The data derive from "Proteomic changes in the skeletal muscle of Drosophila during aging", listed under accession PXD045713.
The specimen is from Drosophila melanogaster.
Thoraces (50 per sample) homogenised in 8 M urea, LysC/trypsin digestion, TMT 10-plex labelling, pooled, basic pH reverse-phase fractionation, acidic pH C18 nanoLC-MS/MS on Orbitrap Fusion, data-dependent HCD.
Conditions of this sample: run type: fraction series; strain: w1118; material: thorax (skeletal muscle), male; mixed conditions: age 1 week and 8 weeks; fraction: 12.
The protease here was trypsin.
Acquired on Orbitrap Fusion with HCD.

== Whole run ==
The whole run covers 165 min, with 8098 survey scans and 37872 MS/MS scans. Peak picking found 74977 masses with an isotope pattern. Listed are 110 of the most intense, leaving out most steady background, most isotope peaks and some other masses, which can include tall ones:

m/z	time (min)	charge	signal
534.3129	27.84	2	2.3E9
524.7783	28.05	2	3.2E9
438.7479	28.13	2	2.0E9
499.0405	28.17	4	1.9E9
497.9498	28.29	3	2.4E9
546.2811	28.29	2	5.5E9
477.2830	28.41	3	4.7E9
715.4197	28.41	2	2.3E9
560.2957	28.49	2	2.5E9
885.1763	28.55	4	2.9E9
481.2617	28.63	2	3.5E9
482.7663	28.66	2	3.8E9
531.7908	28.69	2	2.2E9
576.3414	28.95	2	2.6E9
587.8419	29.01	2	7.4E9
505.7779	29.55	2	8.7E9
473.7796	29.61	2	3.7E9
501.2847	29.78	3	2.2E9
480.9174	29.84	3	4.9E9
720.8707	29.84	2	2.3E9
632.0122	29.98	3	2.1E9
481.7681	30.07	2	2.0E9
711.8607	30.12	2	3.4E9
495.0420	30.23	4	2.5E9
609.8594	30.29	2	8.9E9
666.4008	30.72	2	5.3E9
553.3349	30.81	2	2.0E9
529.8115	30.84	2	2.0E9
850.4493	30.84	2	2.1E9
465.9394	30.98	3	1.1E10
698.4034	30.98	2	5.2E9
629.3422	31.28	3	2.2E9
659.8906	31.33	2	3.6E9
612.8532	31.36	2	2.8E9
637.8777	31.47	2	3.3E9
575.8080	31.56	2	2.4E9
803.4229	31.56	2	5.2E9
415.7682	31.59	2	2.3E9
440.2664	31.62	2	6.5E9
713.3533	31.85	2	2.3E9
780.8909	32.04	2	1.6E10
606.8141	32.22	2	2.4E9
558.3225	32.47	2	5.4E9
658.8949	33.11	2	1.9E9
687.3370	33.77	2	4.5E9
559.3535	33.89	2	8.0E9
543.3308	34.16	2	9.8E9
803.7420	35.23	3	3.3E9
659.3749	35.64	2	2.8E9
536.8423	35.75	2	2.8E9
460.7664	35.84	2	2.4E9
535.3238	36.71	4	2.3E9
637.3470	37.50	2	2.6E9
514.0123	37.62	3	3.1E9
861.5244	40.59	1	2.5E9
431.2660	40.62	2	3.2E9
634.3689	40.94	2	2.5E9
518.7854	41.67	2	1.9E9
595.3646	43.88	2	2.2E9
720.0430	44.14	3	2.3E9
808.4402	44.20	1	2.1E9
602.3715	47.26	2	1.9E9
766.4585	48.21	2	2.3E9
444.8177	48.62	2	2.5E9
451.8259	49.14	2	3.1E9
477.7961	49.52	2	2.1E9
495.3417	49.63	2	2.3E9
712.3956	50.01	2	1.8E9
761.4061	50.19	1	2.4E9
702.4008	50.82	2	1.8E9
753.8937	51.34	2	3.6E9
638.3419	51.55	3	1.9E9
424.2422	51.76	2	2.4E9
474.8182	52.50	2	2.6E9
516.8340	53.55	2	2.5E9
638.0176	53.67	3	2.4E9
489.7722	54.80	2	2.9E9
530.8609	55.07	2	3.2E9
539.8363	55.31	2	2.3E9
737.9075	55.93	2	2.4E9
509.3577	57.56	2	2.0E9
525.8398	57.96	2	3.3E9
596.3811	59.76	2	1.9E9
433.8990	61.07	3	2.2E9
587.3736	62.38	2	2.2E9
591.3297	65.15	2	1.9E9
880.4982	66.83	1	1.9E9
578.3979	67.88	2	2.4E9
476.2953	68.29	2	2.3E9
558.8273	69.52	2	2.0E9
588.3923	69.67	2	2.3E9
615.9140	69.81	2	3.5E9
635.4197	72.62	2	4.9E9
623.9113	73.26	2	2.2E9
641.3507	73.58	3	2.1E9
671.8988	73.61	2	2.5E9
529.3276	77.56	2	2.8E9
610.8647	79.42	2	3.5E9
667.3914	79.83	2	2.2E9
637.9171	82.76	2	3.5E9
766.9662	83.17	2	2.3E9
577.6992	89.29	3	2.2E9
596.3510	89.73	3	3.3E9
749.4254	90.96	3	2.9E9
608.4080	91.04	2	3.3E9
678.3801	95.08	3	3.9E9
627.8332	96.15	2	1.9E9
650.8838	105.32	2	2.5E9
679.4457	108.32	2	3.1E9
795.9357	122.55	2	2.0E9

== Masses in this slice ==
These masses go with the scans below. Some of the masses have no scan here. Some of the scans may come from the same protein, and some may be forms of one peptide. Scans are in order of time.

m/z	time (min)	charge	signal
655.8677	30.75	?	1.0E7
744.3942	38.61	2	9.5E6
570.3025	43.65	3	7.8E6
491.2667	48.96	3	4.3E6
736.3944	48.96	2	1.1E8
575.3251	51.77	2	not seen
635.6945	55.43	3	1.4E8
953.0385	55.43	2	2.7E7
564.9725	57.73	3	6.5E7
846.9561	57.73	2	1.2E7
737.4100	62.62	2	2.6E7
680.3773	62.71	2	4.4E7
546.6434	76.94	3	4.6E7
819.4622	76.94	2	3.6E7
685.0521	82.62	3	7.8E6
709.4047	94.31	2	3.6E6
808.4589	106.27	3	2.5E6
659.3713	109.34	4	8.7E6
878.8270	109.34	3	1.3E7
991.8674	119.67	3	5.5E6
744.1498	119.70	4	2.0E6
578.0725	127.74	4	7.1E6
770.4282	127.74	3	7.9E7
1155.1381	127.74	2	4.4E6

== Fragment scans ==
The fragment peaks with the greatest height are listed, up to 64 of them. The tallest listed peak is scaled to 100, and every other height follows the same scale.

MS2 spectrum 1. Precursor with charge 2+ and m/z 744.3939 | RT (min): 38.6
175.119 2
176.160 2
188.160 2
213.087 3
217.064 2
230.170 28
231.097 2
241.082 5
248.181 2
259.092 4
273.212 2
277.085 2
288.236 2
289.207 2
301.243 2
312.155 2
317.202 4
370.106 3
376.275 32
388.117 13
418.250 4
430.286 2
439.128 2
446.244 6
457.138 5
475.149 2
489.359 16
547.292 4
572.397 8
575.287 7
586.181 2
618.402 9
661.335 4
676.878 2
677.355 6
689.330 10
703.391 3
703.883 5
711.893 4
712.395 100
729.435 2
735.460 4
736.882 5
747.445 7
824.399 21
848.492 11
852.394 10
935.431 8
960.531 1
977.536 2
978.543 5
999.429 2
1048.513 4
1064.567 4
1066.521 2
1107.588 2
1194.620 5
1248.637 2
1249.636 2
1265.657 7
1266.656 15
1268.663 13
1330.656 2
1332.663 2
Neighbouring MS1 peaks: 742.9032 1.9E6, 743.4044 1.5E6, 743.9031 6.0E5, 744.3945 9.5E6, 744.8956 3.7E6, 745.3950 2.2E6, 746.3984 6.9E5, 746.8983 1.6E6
Ions assigned:
230.170: intact tag
289.207: a1+
317.202: b1+
376.275: y1+
418.250: a2+
446.244: b2+
489.359: y2+
547.292: a3+
572.397: y3-CH4SO+
575.287: b3+
661.335: a4+
689.330: b4+
712.395: p-CH4SO++
735.460: y4-CH4SO+
824.399: a5+
852.394: b5+
935.431: b6-CH4SO+
978.543: y6-CH4SO+
999.429: b6+
1048.513: b7-CH4SO+
1107.588: y7-CH4SO+
Possible sequences:
1) (+229.16)-SEENYM(+15.99)LK(+229.16): very high

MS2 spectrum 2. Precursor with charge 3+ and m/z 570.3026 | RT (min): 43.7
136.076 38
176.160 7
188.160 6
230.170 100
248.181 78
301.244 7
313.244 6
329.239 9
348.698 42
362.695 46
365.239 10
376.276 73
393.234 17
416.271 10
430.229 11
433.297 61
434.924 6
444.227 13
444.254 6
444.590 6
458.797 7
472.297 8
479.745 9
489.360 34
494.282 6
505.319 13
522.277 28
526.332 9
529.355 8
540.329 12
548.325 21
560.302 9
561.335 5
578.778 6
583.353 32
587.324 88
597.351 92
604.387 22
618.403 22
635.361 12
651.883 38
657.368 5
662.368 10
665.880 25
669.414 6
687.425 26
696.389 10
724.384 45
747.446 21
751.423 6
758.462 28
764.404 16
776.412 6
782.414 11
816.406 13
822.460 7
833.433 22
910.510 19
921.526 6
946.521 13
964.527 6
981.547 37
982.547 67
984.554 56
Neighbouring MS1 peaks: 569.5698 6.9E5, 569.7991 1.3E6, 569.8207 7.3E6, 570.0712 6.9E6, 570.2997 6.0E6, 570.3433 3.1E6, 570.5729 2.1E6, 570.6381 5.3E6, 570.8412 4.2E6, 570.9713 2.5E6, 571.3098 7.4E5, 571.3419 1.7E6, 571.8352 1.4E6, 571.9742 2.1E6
Ions assigned:
136.076: imm. Y
230.170: intact tag
362.695: b4++
376.276: y1+
444.227: b5++
472.297: b2+
479.745: b6++
489.360: y2+
587.324: b3+
604.387: y3+
687.425: y4-CH4SO+
696.389: a4+
724.384: b4+
751.423: y4+
758.462: y5-CH4SO+
822.460: y5+
921.526: y6-CH4SO+
Possible sequences:
1) (+229.16)-LEDHYAM(+15.99)DIK(+229.16): very high

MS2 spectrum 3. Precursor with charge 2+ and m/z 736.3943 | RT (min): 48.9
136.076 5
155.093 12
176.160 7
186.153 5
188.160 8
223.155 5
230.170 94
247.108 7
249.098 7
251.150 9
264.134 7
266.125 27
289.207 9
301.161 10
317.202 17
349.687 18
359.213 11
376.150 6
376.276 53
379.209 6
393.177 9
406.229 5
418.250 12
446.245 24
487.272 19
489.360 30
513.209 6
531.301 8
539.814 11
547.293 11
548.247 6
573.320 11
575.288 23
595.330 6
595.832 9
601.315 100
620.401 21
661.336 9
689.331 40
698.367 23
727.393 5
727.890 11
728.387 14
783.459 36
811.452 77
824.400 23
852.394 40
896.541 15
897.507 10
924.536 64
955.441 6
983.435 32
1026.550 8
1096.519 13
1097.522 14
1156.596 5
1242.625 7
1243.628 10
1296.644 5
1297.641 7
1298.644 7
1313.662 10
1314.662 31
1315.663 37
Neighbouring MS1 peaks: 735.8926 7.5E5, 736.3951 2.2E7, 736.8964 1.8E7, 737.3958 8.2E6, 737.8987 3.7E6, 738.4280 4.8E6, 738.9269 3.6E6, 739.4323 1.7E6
Against scan 1, this peptide measures about 16.00 Da lighter. Recurring here: scan 1's b1+, b2+, b3+, b4+, b5+, y1+ and y2+. Moved by the same mass: that scan's b6+ to 983.435.
Ions assigned:
136.076: imm. Y
230.170: intact tag
289.207: a1+
317.202: b1+
376.276: y1+
418.250: a2+
446.245: b2+
489.360: y2+
547.293: a3+
575.288: b3+
620.401: y3+
661.336: a4+
689.331: b4+
727.393: p-H2O++
727.890: p-NH3++
728.387: p-NH3++ M+1
783.459: y4+
824.400: a5+
852.394: b5+
897.507: y5+
955.441: a6+
983.435: b6+
1026.550: y6+
1096.519: b7+
1097.522: b7+ M+1
Possible sequences:
1) (+229.16)-SEENYMLK(+229.16): very high

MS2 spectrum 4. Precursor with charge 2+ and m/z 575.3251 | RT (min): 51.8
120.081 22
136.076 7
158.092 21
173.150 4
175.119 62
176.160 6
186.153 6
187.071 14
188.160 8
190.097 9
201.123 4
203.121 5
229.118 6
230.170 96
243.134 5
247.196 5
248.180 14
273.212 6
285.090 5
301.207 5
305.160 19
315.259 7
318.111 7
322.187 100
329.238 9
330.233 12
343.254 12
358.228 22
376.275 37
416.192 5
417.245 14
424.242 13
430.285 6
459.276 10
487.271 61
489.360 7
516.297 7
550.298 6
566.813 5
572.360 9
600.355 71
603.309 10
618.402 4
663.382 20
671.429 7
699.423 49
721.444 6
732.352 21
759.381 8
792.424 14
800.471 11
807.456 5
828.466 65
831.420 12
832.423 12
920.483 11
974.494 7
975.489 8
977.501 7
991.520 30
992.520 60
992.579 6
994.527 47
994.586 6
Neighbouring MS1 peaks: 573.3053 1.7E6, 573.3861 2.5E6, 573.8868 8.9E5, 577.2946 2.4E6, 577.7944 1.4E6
Ions assigned:
120.081: imm. F
158.092: y1-NH3+
175.119: y1+
201.123: internal VE-CO
229.118: internal VE
230.170: intact tag
243.134: internal EL
305.160: y2-NH3+
322.187: y2+
330.233: a1+
358.228: b1+
459.276: a2+
487.271: b2+
550.298: y4+
566.813: p-NH3++
572.360: a3+
600.355: b3+
663.382: y5+
671.429: a4+
699.423: b4+
792.424: y6+
800.471: a5+
828.466: b5+
Possible sequences:
1) (+229.16)-QELVEFR: very high

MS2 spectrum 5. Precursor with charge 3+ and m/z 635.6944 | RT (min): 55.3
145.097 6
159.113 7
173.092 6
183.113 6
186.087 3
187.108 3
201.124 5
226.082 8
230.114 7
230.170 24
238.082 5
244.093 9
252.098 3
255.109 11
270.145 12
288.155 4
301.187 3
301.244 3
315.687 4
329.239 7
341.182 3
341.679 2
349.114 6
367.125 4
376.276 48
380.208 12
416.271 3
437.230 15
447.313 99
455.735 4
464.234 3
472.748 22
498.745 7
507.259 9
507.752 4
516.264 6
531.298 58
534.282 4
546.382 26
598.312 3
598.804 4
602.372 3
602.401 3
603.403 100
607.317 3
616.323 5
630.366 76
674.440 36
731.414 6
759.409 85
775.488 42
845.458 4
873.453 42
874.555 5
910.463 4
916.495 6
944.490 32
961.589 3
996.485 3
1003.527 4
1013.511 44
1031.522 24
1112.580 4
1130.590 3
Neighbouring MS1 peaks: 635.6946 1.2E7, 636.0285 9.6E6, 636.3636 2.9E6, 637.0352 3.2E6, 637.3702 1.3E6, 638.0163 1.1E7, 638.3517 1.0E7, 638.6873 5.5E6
Ions assigned:
145.097: internal TA-CO
159.113: internal SV-CO
173.092: internal TA
183.113: internal VT-H2O
186.087: internal NA
187.108: internal SV
201.124: internal VT
226.082: internal EN-H2O
230.114: internal TAG
230.170: intact tag
244.093: internal EN
270.145: internal SVT-H2O
288.155: internal SVT
301.244: a1+
329.239: b1+
376.276: y1+
416.271: b2+
447.313: y2+
531.298: b3+
546.382: y3+
602.372: a4+
603.403: y4+
630.366: b4+
674.440: y5+
731.414: a5+
759.409: b5+
775.488: y6+
845.458: a6+
873.453: b6+
874.555: y7+
916.495: a7+
944.490: b7+
961.589: y8+
1003.527: a8+
1013.511: b8-H2O+
1031.522: b8+
1112.580: b9-H2O+
1130.590: b9+
Possible sequences:
1) (+229.16)-VSDVENASVTAGVAK(+229.16): very high

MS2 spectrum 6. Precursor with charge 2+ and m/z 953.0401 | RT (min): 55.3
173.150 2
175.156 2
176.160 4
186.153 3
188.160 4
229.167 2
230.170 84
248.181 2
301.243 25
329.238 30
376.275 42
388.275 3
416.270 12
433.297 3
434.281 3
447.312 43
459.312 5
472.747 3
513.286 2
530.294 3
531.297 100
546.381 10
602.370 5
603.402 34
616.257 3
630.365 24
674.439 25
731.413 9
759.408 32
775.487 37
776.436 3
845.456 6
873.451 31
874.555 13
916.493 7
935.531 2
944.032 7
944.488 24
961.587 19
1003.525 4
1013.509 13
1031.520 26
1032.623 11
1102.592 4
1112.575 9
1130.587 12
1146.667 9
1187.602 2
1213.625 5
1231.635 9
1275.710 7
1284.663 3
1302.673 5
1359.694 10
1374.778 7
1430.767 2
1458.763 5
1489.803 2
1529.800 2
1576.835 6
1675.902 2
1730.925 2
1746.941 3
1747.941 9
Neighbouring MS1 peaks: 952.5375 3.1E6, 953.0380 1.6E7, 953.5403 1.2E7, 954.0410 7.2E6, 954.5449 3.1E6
Same neutral mass as scan 5, at another charge and at about the same time. Shared peaks include that scan's y1+, y2+, y3+, y4+, y5+, y6+, y7+ and y8+.
Ions assigned:
230.170: intact tag
301.243: a1+
329.238: b1+
376.275: y1+
388.275: a2+
416.270: b2+
447.312: y2+
513.286: b3-H2O+
531.297: b3+
546.381: y3+
602.370: a4+
603.402: y4+
630.365: b4+
674.439: y5+
731.413: a5+
759.408: b5+
775.487: y6+
845.456: a6+
873.451: b6+
874.555: y7+
916.493: a7+
944.032: p-H2O++
944.488: b7+
961.587: y8+
1003.525: a8+
1013.509: b8-H2O+
1031.520: b8+
1032.623: y9+
1102.592: a9+
1112.575: b9-H2O+
1130.587: b9+
1146.667: y10+
1213.625: b10-H2O+
1231.635: b10+
1275.710: y11+
1284.663: b11-H2O+
1302.673: b11+
1359.694: b12+
1374.778: y12+
1430.767: a13+
1458.763: b13+
1489.803: y13+
1529.800: b14+
1576.835: y14+
Possible sequences:
1) (+229.16)-VSDVENASVTAGVAK(+229.16): very high

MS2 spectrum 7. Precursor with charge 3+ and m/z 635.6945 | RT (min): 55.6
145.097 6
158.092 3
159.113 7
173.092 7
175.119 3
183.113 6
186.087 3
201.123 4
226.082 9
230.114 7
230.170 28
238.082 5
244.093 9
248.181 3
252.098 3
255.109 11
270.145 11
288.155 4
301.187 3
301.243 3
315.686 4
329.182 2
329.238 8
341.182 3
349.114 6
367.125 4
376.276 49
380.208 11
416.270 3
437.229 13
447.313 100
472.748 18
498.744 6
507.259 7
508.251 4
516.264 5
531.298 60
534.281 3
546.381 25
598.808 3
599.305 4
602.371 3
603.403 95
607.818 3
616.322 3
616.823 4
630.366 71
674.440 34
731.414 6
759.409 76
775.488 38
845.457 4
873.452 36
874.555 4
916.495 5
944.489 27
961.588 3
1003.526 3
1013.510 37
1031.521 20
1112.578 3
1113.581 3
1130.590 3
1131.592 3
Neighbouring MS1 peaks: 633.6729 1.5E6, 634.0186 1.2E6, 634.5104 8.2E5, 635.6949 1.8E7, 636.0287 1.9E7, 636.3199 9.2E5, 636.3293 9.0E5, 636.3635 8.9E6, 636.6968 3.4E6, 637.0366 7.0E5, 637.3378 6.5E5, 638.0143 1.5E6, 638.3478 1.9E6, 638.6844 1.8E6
Same precursor as scan 5 and at about the same time. The peaks in common include scan 5's y1+, y2+, y3+, y4+, y5+, y6+, y7+ and y8+.
Ions assigned:
145.097: internal TA-CO
158.092: internal NA-CO
173.092: internal TA
183.113: internal VT-H2O
186.087: internal NA
201.123: internal VT
226.082: internal EN-H2O
230.114: internal TAG
230.170: intact tag
244.093: internal EN
270.145: internal SVT-H2O
288.155: internal SVT
301.243: a1+
329.182: internal VTAG
329.238: b1+
376.276: y1+
416.270: b2+
447.313: y2+
531.298: b3+
546.381: y3+
602.371: a4+
603.403: y4+
630.366: b4+
674.440: y5+
731.414: a5+
759.409: b5+
775.488: y6+
845.457: a6+
873.452: b6+
874.555: y7+
916.495: a7+
944.489: b7+
961.588: y8+
1003.526: a8+
1013.510: b8-H2O+
1031.521: b8+
1112.578: b9-H2O+
1113.581: b9-H2O+ M+1
1130.590: b9+
1131.592: b9+ M+1
Possible sequences:
1) (+229.16)-VSDVENASVTAGVAK(+229.16): very high

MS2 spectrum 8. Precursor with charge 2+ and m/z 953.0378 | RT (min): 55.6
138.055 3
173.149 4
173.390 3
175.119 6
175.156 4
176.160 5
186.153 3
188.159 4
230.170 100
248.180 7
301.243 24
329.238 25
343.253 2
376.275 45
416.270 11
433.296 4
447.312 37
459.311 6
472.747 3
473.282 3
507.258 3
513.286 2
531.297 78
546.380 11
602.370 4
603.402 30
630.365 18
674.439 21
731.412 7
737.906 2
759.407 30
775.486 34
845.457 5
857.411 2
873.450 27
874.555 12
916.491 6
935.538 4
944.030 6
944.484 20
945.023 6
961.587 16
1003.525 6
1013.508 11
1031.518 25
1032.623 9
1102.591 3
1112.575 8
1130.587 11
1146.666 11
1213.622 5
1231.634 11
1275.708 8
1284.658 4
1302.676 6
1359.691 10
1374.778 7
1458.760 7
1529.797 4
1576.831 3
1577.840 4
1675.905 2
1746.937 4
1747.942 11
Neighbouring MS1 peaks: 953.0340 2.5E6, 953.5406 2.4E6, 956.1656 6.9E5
The same neutral mass as scan 5, in a different charge state and at about the same time. Recurring here: scan 5's y1+, y2+, y3+, y4+, y5+, y6+, y7+ and y8+.
Ions assigned:
230.170: intact tag
301.243: a1+
329.238: b1+
376.275: y1+
416.270: b2+
447.312: y2+
513.286: b3-H2O+
531.297: b3+
546.380: y3+
602.370: a4+
603.402: y4+
630.365: b4+
674.439: y5+
731.412: a5+
759.407: b5+
775.486: y6+
845.457: a6+
873.450: b6+
874.555: y7+
916.491: a7+
944.030: p-H2O++
944.484: b7+
961.587: y8+
1003.525: a8+
1013.508: b8-H2O+
1031.518: b8+
1032.623: y9+
1102.591: a9+
1112.575: b9-H2O+
1130.587: b9+
1146.666: y10+
1213.622: b10-H2O+
1231.634: b10+
1275.708: y11+
1284.658: b11-H2O+
1302.676: b11+
1359.691: b12+
1374.778: y12+
1458.760: b13+
1529.797: b14+
1576.831: y14+
1577.840: y14+ M+1
Possible sequences:
1) (+229.16)-VSDVENASVTAGVAK(+229.16): very high

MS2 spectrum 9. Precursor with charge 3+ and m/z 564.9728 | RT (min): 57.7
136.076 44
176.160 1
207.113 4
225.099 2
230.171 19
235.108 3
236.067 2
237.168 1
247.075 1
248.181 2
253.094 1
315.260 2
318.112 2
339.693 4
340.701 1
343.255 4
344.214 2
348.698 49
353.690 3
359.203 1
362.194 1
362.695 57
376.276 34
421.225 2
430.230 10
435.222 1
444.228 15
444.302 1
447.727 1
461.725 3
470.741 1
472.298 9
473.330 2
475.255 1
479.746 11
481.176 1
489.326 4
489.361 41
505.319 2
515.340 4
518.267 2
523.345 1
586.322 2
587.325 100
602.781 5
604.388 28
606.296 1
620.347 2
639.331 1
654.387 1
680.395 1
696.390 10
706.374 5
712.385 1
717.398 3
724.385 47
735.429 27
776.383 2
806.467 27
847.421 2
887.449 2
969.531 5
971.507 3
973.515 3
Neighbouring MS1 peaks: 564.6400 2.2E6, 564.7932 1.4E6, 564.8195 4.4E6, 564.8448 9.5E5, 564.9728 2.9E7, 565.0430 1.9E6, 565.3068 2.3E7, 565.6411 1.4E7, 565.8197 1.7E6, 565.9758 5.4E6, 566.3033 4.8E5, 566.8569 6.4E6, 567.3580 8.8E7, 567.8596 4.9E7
Compared with scan 2, this peptide measures about 15.99 Da lighter. The peaks in common include scan 2's b3+, b4+, b4++, b5++, b6++, y1+, y2+ and y3+. Shifted by that mass: scan 2's y4+ to 735.429, y5+ to 806.467.
Ions assigned:
136.076: imm. Y
207.113: internal YA-CO
225.099: internal DH-CO
230.171: intact tag
235.108: internal YA
247.075: internal MD
253.094: internal DH
315.260: a1+
318.112: internal AMD
343.255: b1+
353.690: b4-H2O++
362.695: b4++
376.276: y1+
435.222: b5-H2O++
444.228: b5++
444.302: a2+
470.741: b6-H2O++
472.298: b2+
479.746: b6++
481.176: internal YAMD
489.361: y2+
587.325: b3+
602.781: b8++
604.388: y3+
696.390: a4+
706.374: b4-H2O+
724.385: b4+
735.429: y4+
806.467: y5+
887.449: b5+
969.531: y6+
Possible sequences:
1) (+229.16)-LEDHYAMDIK(+229.16): very high

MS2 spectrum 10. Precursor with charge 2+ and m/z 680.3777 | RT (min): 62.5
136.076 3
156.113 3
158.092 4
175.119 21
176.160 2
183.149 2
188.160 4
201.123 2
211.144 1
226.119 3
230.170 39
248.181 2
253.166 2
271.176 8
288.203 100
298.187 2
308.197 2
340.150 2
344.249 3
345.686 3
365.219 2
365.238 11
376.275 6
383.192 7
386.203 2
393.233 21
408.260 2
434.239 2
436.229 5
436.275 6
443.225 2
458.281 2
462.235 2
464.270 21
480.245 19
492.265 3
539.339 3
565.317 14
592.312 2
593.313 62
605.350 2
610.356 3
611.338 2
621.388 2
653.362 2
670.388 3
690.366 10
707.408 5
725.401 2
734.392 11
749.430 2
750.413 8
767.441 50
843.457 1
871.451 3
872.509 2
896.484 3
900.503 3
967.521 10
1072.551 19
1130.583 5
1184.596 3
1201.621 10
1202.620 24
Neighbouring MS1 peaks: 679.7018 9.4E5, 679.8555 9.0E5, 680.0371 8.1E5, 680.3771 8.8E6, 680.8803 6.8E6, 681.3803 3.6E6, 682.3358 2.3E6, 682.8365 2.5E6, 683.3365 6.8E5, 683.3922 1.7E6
Ions assigned:
136.076: imm. Y
158.092: y1-NH3+
175.119: y1+
183.149: internal PI-CO
211.144: internal PI
230.170: intact tag
271.176: y2-NH3+
288.203: y2+
308.197: internal PPI
365.219: internal PPIG
365.238: a1+
383.192: internal PIGD
386.203: y3-NH3+
393.233: b1+
436.275: a2+
443.225: y4-NH3+
464.270: b2+
480.245: internal PPIGD
565.317: a3+
593.313: b3+
653.362: y6-NH3+
670.388: y6+
690.366: b4+
749.430: y7-H2O+
750.413: y7-NH3+
767.441: y7+
872.509: a6+
896.484: y8+
900.503: b6+
967.521: y9+
1072.551: b8+
Possible sequences:
1) (+229.16)-YAEPPIGDLR: low
2) (+229.16)-YAEPPLGDLR: low

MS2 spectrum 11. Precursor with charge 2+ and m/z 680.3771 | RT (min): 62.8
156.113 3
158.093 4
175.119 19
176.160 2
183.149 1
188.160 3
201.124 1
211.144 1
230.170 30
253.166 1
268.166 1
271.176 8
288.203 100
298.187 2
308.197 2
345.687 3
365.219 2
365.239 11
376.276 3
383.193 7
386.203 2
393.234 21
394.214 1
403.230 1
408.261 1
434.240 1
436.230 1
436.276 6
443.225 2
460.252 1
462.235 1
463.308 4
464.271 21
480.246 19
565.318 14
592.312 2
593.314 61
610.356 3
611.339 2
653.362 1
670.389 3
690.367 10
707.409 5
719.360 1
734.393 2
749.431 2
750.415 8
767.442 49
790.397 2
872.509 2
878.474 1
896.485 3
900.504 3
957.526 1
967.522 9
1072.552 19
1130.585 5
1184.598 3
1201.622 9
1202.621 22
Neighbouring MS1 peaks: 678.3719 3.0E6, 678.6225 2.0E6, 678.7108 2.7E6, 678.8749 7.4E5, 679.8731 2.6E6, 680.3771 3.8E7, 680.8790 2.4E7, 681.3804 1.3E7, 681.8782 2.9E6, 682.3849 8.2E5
Ions assigned:
158.093: y1-NH3+
175.119: y1+
183.149: internal PI-CO
211.144: internal PI
230.170: intact tag
268.166: internal PIG
271.176: y2-NH3+
288.203: y2+
308.197: internal PPI
365.219: internal PPIG
365.239: a1+
383.193: internal PIGD
386.203: y3-NH3+
393.234: b1+
403.230: y3+
436.276: a2+
443.225: y4-NH3+
460.252: y4+
464.271: b2+
480.246: internal PPIGD
565.318: a3+
593.314: b3+
653.362: y6-NH3+
670.389: y6+
690.367: b4+
749.431: y7-H2O+
750.415: y7-NH3+
767.442: y7+
872.509: a6+
878.474: y8-H2O+
896.485: y8+
900.504: b6+
957.526: b7+
967.522: y9+
1072.552: b8+
Possible sequences:
1) (+229.16)-YAEPPIGDLR: low
2) (+229.16)-YAEPPLGDLR: low

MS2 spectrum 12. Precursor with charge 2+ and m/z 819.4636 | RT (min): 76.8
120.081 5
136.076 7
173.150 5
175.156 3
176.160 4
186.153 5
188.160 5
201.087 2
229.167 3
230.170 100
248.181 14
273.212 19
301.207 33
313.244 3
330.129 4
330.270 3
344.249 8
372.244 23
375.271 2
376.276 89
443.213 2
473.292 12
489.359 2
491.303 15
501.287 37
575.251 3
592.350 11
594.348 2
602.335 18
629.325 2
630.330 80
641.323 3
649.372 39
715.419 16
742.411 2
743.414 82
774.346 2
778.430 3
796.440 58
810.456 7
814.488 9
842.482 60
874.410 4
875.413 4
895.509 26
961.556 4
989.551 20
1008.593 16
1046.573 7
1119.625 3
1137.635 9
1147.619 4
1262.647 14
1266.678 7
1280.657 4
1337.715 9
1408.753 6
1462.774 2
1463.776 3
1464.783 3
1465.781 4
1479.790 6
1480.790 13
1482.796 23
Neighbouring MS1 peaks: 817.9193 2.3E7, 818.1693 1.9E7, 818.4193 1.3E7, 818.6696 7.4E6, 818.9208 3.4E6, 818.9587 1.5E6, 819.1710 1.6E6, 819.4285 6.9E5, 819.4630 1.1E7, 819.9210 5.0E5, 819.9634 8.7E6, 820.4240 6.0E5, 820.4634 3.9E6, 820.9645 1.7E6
Ions assigned:
120.081: imm. F
201.087: internal AE
230.170: intact tag
273.212: a1+
301.207: b1+
330.129: internal AEE
344.249: a2+
372.244: b2+
376.276: y1+
443.213: internal AEEL
473.292: a3+
491.303: y2+
501.287: b3+
592.350: y3+
602.335: a4+
630.330: b4+
649.372: y4+
715.419: a5+
743.414: b5+
778.430: y5-H2O+
796.440: y5+
810.456: p-H2O++
814.488: a6+
842.482: b6+
895.509: y6+
961.556: a7+
989.551: b7+
1008.593: y7+
1046.573: b8+
1119.625: y8-H2O+
1137.635: y8+
1147.619: b9+
1262.647: b10+
1266.678: y9+
1337.715: y10+
Possible sequences:
1) (+229.16)-AAEELVFGTDK(+229.16): very high

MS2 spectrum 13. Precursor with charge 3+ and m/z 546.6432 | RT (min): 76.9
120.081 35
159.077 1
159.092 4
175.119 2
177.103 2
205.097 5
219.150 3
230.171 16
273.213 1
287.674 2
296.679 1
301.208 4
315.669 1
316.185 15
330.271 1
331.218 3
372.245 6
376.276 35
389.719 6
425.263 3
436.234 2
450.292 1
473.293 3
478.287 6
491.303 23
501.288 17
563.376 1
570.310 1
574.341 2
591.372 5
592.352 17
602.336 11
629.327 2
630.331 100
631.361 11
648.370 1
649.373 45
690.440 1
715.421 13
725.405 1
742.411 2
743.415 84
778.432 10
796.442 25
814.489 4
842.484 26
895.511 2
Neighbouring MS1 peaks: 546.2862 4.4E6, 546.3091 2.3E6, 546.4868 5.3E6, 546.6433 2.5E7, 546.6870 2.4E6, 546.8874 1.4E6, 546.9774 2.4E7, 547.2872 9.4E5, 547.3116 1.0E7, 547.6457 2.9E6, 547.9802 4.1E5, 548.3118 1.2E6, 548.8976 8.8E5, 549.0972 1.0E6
The same neutral mass as scan 12, at another charge and at about the same time. Recurring here: scan 12's b5+, b6+, y1+, y2+, y3+, y4+, y5+ and y6+.
Ions assigned:
120.081: imm. F
159.077: internal GT
177.103: internal FG-CO
205.097: internal FG
230.171: intact tag
273.213: a1+
287.674: y3-H2O++
296.679: y3++
301.208: b1+
316.185: y4-H2O++
372.245: b2+
376.276: y1+
389.719: y5-H2O++
473.293: a3+
491.303: y2+
501.288: b3+
574.341: y3-H2O+
592.352: y3+
602.336: a4+
630.331: b4+
631.361: y4-H2O+
649.373: y4+
715.421: a5+
725.405: b5-H2O+
743.415: b5+
778.432: y5-H2O+
796.442: y5+
814.489: a6+
842.484: b6+
895.511: y6+
Possible sequences:
1) (+229.16)-AAEELVFGTDK(+229.16): very high

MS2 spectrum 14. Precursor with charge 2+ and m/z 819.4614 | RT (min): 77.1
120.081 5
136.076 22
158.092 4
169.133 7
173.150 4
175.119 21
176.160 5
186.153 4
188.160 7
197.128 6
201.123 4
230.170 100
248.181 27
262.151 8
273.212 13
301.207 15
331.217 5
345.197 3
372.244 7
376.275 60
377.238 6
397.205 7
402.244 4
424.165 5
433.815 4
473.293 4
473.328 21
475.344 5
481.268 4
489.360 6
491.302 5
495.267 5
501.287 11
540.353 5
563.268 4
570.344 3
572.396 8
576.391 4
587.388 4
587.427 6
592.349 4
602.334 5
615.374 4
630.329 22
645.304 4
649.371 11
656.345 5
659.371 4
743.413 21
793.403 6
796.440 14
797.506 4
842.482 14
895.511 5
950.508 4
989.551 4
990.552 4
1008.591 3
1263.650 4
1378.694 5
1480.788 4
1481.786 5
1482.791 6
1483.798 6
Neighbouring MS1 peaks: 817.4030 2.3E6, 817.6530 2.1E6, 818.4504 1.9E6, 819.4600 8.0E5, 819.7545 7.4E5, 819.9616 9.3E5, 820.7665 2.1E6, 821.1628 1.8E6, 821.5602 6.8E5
The same neutral mass as scan 13, at another charge and at about the same time. Shared peaks include that scan's b5+, b6+, y1+, y2+, y3+, y4+, y5+ and y6+.
Ions assigned:
120.081: imm. F
230.170: intact tag
273.212: a1+
301.207: b1+
372.244: b2+
376.275: y1+
473.293: a3+
491.302: y2+
501.287: b3+
592.349: y3+
602.334: a4+
630.329: b4+
649.371: y4+
743.413: b5+
796.440: y5+
842.482: b6+
895.511: y6+
989.551: b7+
990.552: b7+ M+1
1008.591: y7+
Possible sequences:
1) (+229.16)-AAEELVFGTDK(+229.16): very high

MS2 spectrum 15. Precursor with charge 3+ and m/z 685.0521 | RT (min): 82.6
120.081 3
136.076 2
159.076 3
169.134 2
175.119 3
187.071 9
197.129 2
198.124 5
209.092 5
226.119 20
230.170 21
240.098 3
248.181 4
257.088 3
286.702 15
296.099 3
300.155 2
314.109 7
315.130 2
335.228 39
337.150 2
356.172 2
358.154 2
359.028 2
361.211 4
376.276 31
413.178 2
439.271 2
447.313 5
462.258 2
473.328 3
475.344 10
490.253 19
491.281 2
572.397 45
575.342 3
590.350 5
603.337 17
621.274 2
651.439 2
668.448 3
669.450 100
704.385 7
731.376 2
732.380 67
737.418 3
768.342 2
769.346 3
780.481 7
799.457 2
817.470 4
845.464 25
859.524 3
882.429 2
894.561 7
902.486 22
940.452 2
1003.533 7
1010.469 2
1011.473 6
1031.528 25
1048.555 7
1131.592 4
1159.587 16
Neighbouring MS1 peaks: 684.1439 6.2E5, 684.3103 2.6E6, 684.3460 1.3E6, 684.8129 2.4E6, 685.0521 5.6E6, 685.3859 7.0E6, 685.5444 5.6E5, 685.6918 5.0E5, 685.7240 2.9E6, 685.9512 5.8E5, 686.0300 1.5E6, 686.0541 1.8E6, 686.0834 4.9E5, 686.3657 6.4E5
Ions assigned:
159.076: internal GE-CO
169.134: internal PV-CO
187.071: internal GE
197.129: internal PV
198.124: internal QP-CO
226.119: internal QP
230.170: intact tag
286.702: y3++
300.155: internal EIG
315.130: internal GEQ
335.228: y4++
361.211: b1+
376.276: y1+
439.271: y6-NH3++
462.258: a2+
475.344: y2+
490.253: b2+
572.397: y3+
575.342: a3+
603.337: b3+
651.439: y4-H2O+
669.450: y4+
704.385: a4+
732.380: b4+
780.481: y5-NH3+
817.470: a5+
845.464: b5+
894.561: y6+
902.486: b6+
1003.533: a7+
1031.528: b7+
1131.592: a8+
1159.587: b8+
Possible sequences:
1) (+229.16)-MEIEIGEQPQPPVK(+229.16): very high

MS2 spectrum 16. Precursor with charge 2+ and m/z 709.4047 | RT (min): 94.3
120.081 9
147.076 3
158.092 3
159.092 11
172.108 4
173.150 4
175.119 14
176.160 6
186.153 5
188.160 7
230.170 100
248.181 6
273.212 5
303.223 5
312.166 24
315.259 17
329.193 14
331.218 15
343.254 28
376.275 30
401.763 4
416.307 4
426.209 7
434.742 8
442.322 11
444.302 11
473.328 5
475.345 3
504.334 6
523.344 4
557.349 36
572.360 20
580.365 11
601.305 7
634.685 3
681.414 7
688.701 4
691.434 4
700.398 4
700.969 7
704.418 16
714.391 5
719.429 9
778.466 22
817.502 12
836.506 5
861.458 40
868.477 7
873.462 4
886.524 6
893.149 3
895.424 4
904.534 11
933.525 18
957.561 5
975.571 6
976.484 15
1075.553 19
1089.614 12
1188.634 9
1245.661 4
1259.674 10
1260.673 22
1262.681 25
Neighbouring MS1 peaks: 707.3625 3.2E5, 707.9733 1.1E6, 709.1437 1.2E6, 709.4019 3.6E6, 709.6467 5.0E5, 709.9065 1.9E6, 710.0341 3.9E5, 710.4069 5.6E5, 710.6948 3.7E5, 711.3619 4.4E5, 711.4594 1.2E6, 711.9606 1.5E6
Ions assigned:
120.081: imm. F
158.092: y1-NH3+
175.119: y1+
230.170: intact tag
312.166: y3-NH3+
315.259: a1+
329.193: y3+
343.254: b1+
426.209: y4-NH3+
442.322: b2+
557.349: b3+
601.305: y6+
700.398: p-H2O++
704.418: b4+
714.391: y7+
817.502: b5+
861.458: y8+
886.524: b6-H2O+
904.534: b6+
957.561: b7-H2O+
975.571: b7+
976.484: y9+
1075.553: y10+
1089.614: b8+
Possible sequences:
1) (+229.16)-LVDFLSANPGR: very high

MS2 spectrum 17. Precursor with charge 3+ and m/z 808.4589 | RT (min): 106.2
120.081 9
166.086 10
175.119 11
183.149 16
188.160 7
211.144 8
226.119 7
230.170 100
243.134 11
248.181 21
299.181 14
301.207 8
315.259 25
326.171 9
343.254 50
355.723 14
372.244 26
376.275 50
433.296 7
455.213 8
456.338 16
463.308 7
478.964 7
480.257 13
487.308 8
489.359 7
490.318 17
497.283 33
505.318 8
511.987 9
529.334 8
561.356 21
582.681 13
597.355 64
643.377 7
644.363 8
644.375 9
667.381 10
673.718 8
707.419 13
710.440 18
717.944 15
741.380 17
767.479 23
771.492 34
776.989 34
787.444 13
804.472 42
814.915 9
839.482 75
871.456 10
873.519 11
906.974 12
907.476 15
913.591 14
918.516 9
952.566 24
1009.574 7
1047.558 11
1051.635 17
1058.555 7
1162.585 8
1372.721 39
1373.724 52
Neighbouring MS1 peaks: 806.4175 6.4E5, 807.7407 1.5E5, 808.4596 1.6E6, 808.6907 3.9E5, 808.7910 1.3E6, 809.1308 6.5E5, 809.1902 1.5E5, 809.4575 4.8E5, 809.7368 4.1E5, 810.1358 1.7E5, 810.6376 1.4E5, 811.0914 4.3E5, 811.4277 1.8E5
Ions assigned:
175.119: y1+
230.170: intact tag
301.207: b1+
326.171: internal PLD
372.244: b2+
455.213: internal PLDE
480.257: y4-NH3+
497.283: y4+
597.355: b4+
707.419: y6+
710.440: b5+
787.444: y7-NH3+
804.472: y7+
839.482: b6+
918.516: y8+
952.566: b7+
1047.558: y9+
1051.635: b8+
1162.585: y10+
1372.721: y12+
1373.724: y12+ M+1
Possible sequences:
1) (+229.16)-AAPQLEIVPLDENPPLPPQR: high

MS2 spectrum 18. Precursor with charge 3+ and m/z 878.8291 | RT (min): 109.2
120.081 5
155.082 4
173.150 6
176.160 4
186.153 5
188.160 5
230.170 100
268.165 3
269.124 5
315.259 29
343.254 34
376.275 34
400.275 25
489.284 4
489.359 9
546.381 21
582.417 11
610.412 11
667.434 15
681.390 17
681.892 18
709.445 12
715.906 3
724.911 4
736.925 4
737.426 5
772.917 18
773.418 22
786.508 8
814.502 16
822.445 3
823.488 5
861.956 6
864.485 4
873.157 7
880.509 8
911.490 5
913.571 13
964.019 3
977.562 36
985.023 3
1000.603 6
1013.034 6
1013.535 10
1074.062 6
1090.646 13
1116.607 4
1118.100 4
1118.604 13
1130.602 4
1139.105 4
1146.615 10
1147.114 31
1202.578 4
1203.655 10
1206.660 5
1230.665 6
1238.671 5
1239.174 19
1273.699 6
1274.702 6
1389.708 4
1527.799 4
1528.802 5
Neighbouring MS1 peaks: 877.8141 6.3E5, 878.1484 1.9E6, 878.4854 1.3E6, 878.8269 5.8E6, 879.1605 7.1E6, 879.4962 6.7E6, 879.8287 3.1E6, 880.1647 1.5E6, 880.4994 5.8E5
Ions assigned:
120.081: imm. F
155.082: internal GP
230.170: intact tag
268.165: internal GPL
269.124: internal PGN
315.259: a1+
343.254: b1+
376.275: y1+
400.275: b2+
489.284: y7++
489.359: y2+
546.381: y3+
582.417: a4+
610.412: b4+
667.434: b5+
681.390: y10++
681.892: y10++ M+1
709.445: y4+
772.917: b13++
773.418: b13++ M+1
786.508: a6+
814.502: b6+
823.488: y5+
873.157: p-NH3+++
880.509: y6+
913.571: b7+
977.562: y7+
1000.603: b8+
1013.034: y17++
1013.535: y17++ M+1
1090.646: y8+
1118.100: y19++
1146.615: y20++
1273.699: b11+
1274.702: b11+ M+1
1527.799: b13-NH3+
1528.802: b13-NH3+ M+1
Possible sequences:
1) (+229.16)-LGPLGFVSTGDRDLPGNYGLK(+229.16): very high

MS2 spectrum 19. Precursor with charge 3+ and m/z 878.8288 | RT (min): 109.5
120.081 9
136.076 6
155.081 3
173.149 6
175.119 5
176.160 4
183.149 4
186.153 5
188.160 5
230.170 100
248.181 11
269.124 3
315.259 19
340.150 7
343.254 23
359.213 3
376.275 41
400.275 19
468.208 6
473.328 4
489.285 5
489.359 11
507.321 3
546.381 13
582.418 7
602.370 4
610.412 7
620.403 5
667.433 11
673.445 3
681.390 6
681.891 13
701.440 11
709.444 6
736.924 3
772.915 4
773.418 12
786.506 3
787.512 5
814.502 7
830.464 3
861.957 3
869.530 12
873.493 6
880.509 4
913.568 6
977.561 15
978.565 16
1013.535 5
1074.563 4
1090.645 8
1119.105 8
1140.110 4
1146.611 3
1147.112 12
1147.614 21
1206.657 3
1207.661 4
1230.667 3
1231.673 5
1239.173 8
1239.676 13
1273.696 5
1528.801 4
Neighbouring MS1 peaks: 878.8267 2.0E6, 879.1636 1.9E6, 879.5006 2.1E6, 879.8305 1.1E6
Same precursor as scan 18 and at about the same time. The peaks in common include scan 18's y3+, y4+, y6+, y7+, y7++, y8+, y10++ and y20++.
Ions assigned:
120.081: imm. F
136.076: imm. Y
230.170: intact tag
269.124: internal PGN
315.259: a1+
343.254: b1+
376.275: y1+
400.275: b2+
489.285: y7++
489.359: y2+
546.381: y3+
582.418: a4+
610.412: b4+
667.433: b5+
681.390: y10++
709.444: y4+
772.915: b13++
786.506: a6+
814.502: b6+
880.509: y6+
913.568: b7+
977.561: y7+
978.565: y7+ M+1
1090.645: y8+
1146.611: y20++
1273.696: b11+
Possible sequences:
1) (+229.16)-LGPLGFVSTGDRDLPGNYGLK(+229.16): very high

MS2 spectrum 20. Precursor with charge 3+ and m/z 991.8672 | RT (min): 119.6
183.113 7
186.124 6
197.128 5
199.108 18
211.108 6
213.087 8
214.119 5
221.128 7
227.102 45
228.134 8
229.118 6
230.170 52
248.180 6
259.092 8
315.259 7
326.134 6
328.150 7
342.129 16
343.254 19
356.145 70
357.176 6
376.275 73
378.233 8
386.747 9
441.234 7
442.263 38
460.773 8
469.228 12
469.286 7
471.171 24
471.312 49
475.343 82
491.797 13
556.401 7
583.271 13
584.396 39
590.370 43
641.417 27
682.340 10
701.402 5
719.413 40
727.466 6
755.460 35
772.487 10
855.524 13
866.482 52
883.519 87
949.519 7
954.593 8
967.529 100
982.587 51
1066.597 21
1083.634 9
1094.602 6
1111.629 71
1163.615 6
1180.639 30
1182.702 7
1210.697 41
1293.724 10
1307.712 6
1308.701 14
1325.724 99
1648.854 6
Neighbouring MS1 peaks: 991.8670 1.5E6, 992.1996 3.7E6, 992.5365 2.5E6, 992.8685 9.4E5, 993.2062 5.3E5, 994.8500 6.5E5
Ions assigned:
186.124: internal NV-CO
199.108: internal PE-CO
211.108: internal VE-H2O
213.087: internal DP
214.119: internal NV
227.102: internal PE
228.134: internal QV
229.118: internal VE
230.170: intact tag
259.092: internal EE
315.259: a1+
342.129: internal DPE
343.254: b1+
356.145: internal PEE
357.176: internal QVE
376.275: y1+
469.228: internal PEEI
471.171: internal DPEE
471.312: b2+
475.343: y2+
556.401: a3+
583.271: internal PEEIN
584.396: b3+
590.370: y3+
641.417: b4+
682.340: internal PEEINV
701.402: y4-H2O+
719.413: y4+
727.466: a5+
755.460: b5+
855.524: a6+
866.482: y5+
883.519: b6+
949.519: y6-H2O+
954.593: a7+
967.529: y6+
982.587: b7+
1066.597: y7+
1083.634: a8+
1094.602: b8-NH3+
1111.629: b8+
1163.615: y8-NH3+
1180.639: y8+
1182.702: a9+
1210.697: b9+
1293.724: y9+
1307.712: b10-H2O+
1308.701: b10-NH3+
1325.724: b10+
1648.854: y12+
Possible sequences:
1) (+229.16)-IQLGNQVEVDPEEINVTFEDVK(+229.16): very high

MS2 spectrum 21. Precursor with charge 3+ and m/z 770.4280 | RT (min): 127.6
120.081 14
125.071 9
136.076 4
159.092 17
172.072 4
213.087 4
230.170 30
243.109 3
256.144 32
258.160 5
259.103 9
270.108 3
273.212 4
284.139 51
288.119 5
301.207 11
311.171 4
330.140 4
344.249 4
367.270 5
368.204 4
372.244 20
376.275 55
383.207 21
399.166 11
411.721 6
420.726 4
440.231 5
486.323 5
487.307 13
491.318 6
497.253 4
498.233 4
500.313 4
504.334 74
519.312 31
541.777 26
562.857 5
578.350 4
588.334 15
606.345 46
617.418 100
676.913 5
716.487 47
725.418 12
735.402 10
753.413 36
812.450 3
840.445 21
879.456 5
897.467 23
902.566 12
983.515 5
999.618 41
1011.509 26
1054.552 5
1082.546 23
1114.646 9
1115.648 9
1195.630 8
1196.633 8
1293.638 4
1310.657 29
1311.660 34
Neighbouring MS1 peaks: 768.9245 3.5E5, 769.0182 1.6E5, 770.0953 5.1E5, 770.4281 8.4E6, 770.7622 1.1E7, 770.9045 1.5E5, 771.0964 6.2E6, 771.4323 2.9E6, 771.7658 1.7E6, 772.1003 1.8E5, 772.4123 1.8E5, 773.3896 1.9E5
Ions assigned:
120.081: imm. F
159.092: imm. W
172.072: internal GN
213.087: internal DP
230.170: intact tag
243.109: internal GNA
256.144: internal PW-CO
259.103: internal SGN
273.212: a1+
284.139: internal PW
301.207: b1+
330.140: internal SGNA
344.249: a2+
372.244: b2+
376.275: y1+
383.207: internal PWV
399.166: internal DPW
486.323: y2-H2O+
487.307: y2-NH3+
491.318: a3+
498.233: internal DPWV
500.313: y6++
504.334: y2+
519.312: b3+
578.350: a4+
588.334: b4-H2O+
606.345: b4+
617.418: y3+
716.487: y4+
725.418: a5+
735.402: b5-H2O+
753.413: b5+
812.450: a6+
840.445: b6+
879.456: b7-H2O+
897.467: b7+
902.566: y5+
983.515: a8+
999.618: y6+
1011.509: b8+
1054.552: a9+
1082.546: b9+
1114.646: y7+
1115.648: y7+ M+1
1195.630: b10+
1196.633: b10+ M+1
1293.638: b11-NH3+
1310.657: b11+
1311.660: b11+ M+1
Possible sequences:
1) (+229.16)-AAFSFSGNALDPWVIQK(+229.16): very high

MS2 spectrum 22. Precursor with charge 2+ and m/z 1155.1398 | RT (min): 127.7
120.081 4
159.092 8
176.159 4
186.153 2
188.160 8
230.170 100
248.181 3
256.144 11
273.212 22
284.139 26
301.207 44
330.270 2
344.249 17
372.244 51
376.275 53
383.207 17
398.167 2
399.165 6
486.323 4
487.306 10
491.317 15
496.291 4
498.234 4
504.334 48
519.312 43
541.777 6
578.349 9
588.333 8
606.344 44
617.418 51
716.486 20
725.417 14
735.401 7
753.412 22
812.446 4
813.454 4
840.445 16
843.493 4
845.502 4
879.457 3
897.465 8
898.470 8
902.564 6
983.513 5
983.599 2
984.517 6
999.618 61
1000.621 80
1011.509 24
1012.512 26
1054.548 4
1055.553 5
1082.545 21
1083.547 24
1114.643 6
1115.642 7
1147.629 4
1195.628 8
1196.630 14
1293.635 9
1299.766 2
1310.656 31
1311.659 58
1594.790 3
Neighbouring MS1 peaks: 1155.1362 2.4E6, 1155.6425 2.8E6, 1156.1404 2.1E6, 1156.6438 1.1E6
The same neutral mass as scan 21, at another charge and at about the same time. The peaks in common include scan 21's b11+, y1+, y2+, y3+, y4+, y5+, y6+ and y7+.
Ions assigned:
120.081: imm. F
159.092: imm. W
230.170: intact tag
256.144: internal PW-CO
273.212: a1+
284.139: internal PW
301.207: b1+
344.249: a2+
372.244: b2+
376.275: y1+
383.207: internal PWV
399.165: internal DPW
486.323: y2-H2O+
487.306: y2-NH3+
491.317: a3+
496.291: internal PWVI
498.234: internal DPWV
504.334: y2+
519.312: b3+
578.349: a4+
588.333: b4-H2O+
606.344: b4+
617.418: y3+
716.486: y4+
725.417: a5+
735.401: b5-H2O+
753.412: b5+
812.446: a6+
840.445: b6+
879.457: b7-H2O+
897.465: b7+
898.470: b7+ M+1
902.564: y5+
983.513: a8+
999.618: y6+
1011.509: b8+
1012.512: b8+ M+1
1054.548: a9+
1055.553: a9+ M+1
1082.545: b9+
1083.547: b9+ M+1
1114.643: y7+
1115.642: y7+ M+1
1195.628: b10+
1293.635: b11-NH3+
1310.656: b11+
Possible sequences:
1) (+229.16)-AAFSFSGNALDPWVIQK(+229.16): very high

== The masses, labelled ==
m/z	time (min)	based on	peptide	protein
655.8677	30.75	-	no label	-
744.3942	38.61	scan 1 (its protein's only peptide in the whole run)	(+229.16)-SEENYM(+15.99)LK(+229.16)	LD30448p (Q5U0Z2) (rests on one peptide)
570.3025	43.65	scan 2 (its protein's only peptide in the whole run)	(+229.16)-LEDHYAM(+15.99)DIK(+229.16)	Atg18a (rests on one peptide)
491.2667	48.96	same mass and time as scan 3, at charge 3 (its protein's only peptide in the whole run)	(+229.16)-SEENYMLK(+229.16)	LD30448p (Q5U0Z2) (rests on one peptide)
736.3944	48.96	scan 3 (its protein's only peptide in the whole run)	(+229.16)-SEENYMLK(+229.16)	LD30448p (Q5U0Z2) (rests on one peptide)
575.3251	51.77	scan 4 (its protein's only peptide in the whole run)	(+229.16)-QELVEFR	Ankle2 (rests on one peptide)
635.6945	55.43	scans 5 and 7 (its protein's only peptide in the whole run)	(+229.16)-VSDVENASVTAGVAK(+229.16)	Dek (rests on one peptide)
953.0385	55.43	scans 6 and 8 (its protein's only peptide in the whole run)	(+229.16)-VSDVENASVTAGVAK(+229.16)	Dek (rests on one peptide)
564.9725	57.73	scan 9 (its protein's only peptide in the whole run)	(+229.16)-LEDHYAMDIK(+229.16)	Atg18a (rests on one peptide)
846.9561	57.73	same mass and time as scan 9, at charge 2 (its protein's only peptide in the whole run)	(+229.16)-LEDHYAMDIK(+229.16)	Atg18a (rests on one peptide)
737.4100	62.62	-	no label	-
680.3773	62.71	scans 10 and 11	(+229.16)-YAEPPIGDLR (I or L uncertain)	a variant or close relative of Est-6
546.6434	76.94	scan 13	(+229.16)-AAEELVFGTDK(+229.16)	YME1L
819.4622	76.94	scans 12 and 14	(+229.16)-AAEELVFGTDK(+229.16)	YME1L
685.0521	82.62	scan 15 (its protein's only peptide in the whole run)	(+229.16)-MEIEIGEQPQPPVK(+229.16)	Indy (rests on one peptide)
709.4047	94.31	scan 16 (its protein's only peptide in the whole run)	(+229.16)-LVDFLSANPGR	oxt (rests on one peptide)
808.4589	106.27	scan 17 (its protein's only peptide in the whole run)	(+229.16)-AAPQLEIVPLDENPPLPPQR	CG11583 (rests on one peptide)
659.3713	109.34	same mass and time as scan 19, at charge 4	(+229.16)-LGPLGFVSTGDRDLPGNYGLK(+229.16)	Est-6
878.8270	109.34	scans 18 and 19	(+229.16)-LGPLGFVSTGDRDLPGNYGLK(+229.16)	Est-6
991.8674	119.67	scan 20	(+229.16)-IQLGNQVEVDPEEINVTFEDVK(+229.16)	YME1L
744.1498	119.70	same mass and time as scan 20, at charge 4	(+229.16)-IQLGNQVEVDPEEINVTFEDVK(+229.16)	YME1L
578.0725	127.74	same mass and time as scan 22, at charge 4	(+229.16)-AAFSFSGNALDPWVIQK(+229.16)	Est-6
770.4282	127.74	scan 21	(+229.16)-AAFSFSGNALDPWVIQK(+229.16)	Est-6
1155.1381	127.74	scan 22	(+229.16)-AAFSFSGNALDPWVIQK(+229.16)	Est-6

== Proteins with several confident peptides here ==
- Scans 10, 11, 18, 19, 21 and 22: 3 peptides of Esterase-6 (Est-6, P08171) or of its close relatives.
- Scans 12, 13, 14 and 20: 2 peptides of ATP-dependent zinc metalloprotease YME1L (YME1L, F3YDF1). These scans cover residues 286-307 and 623-633 of its 740 residues.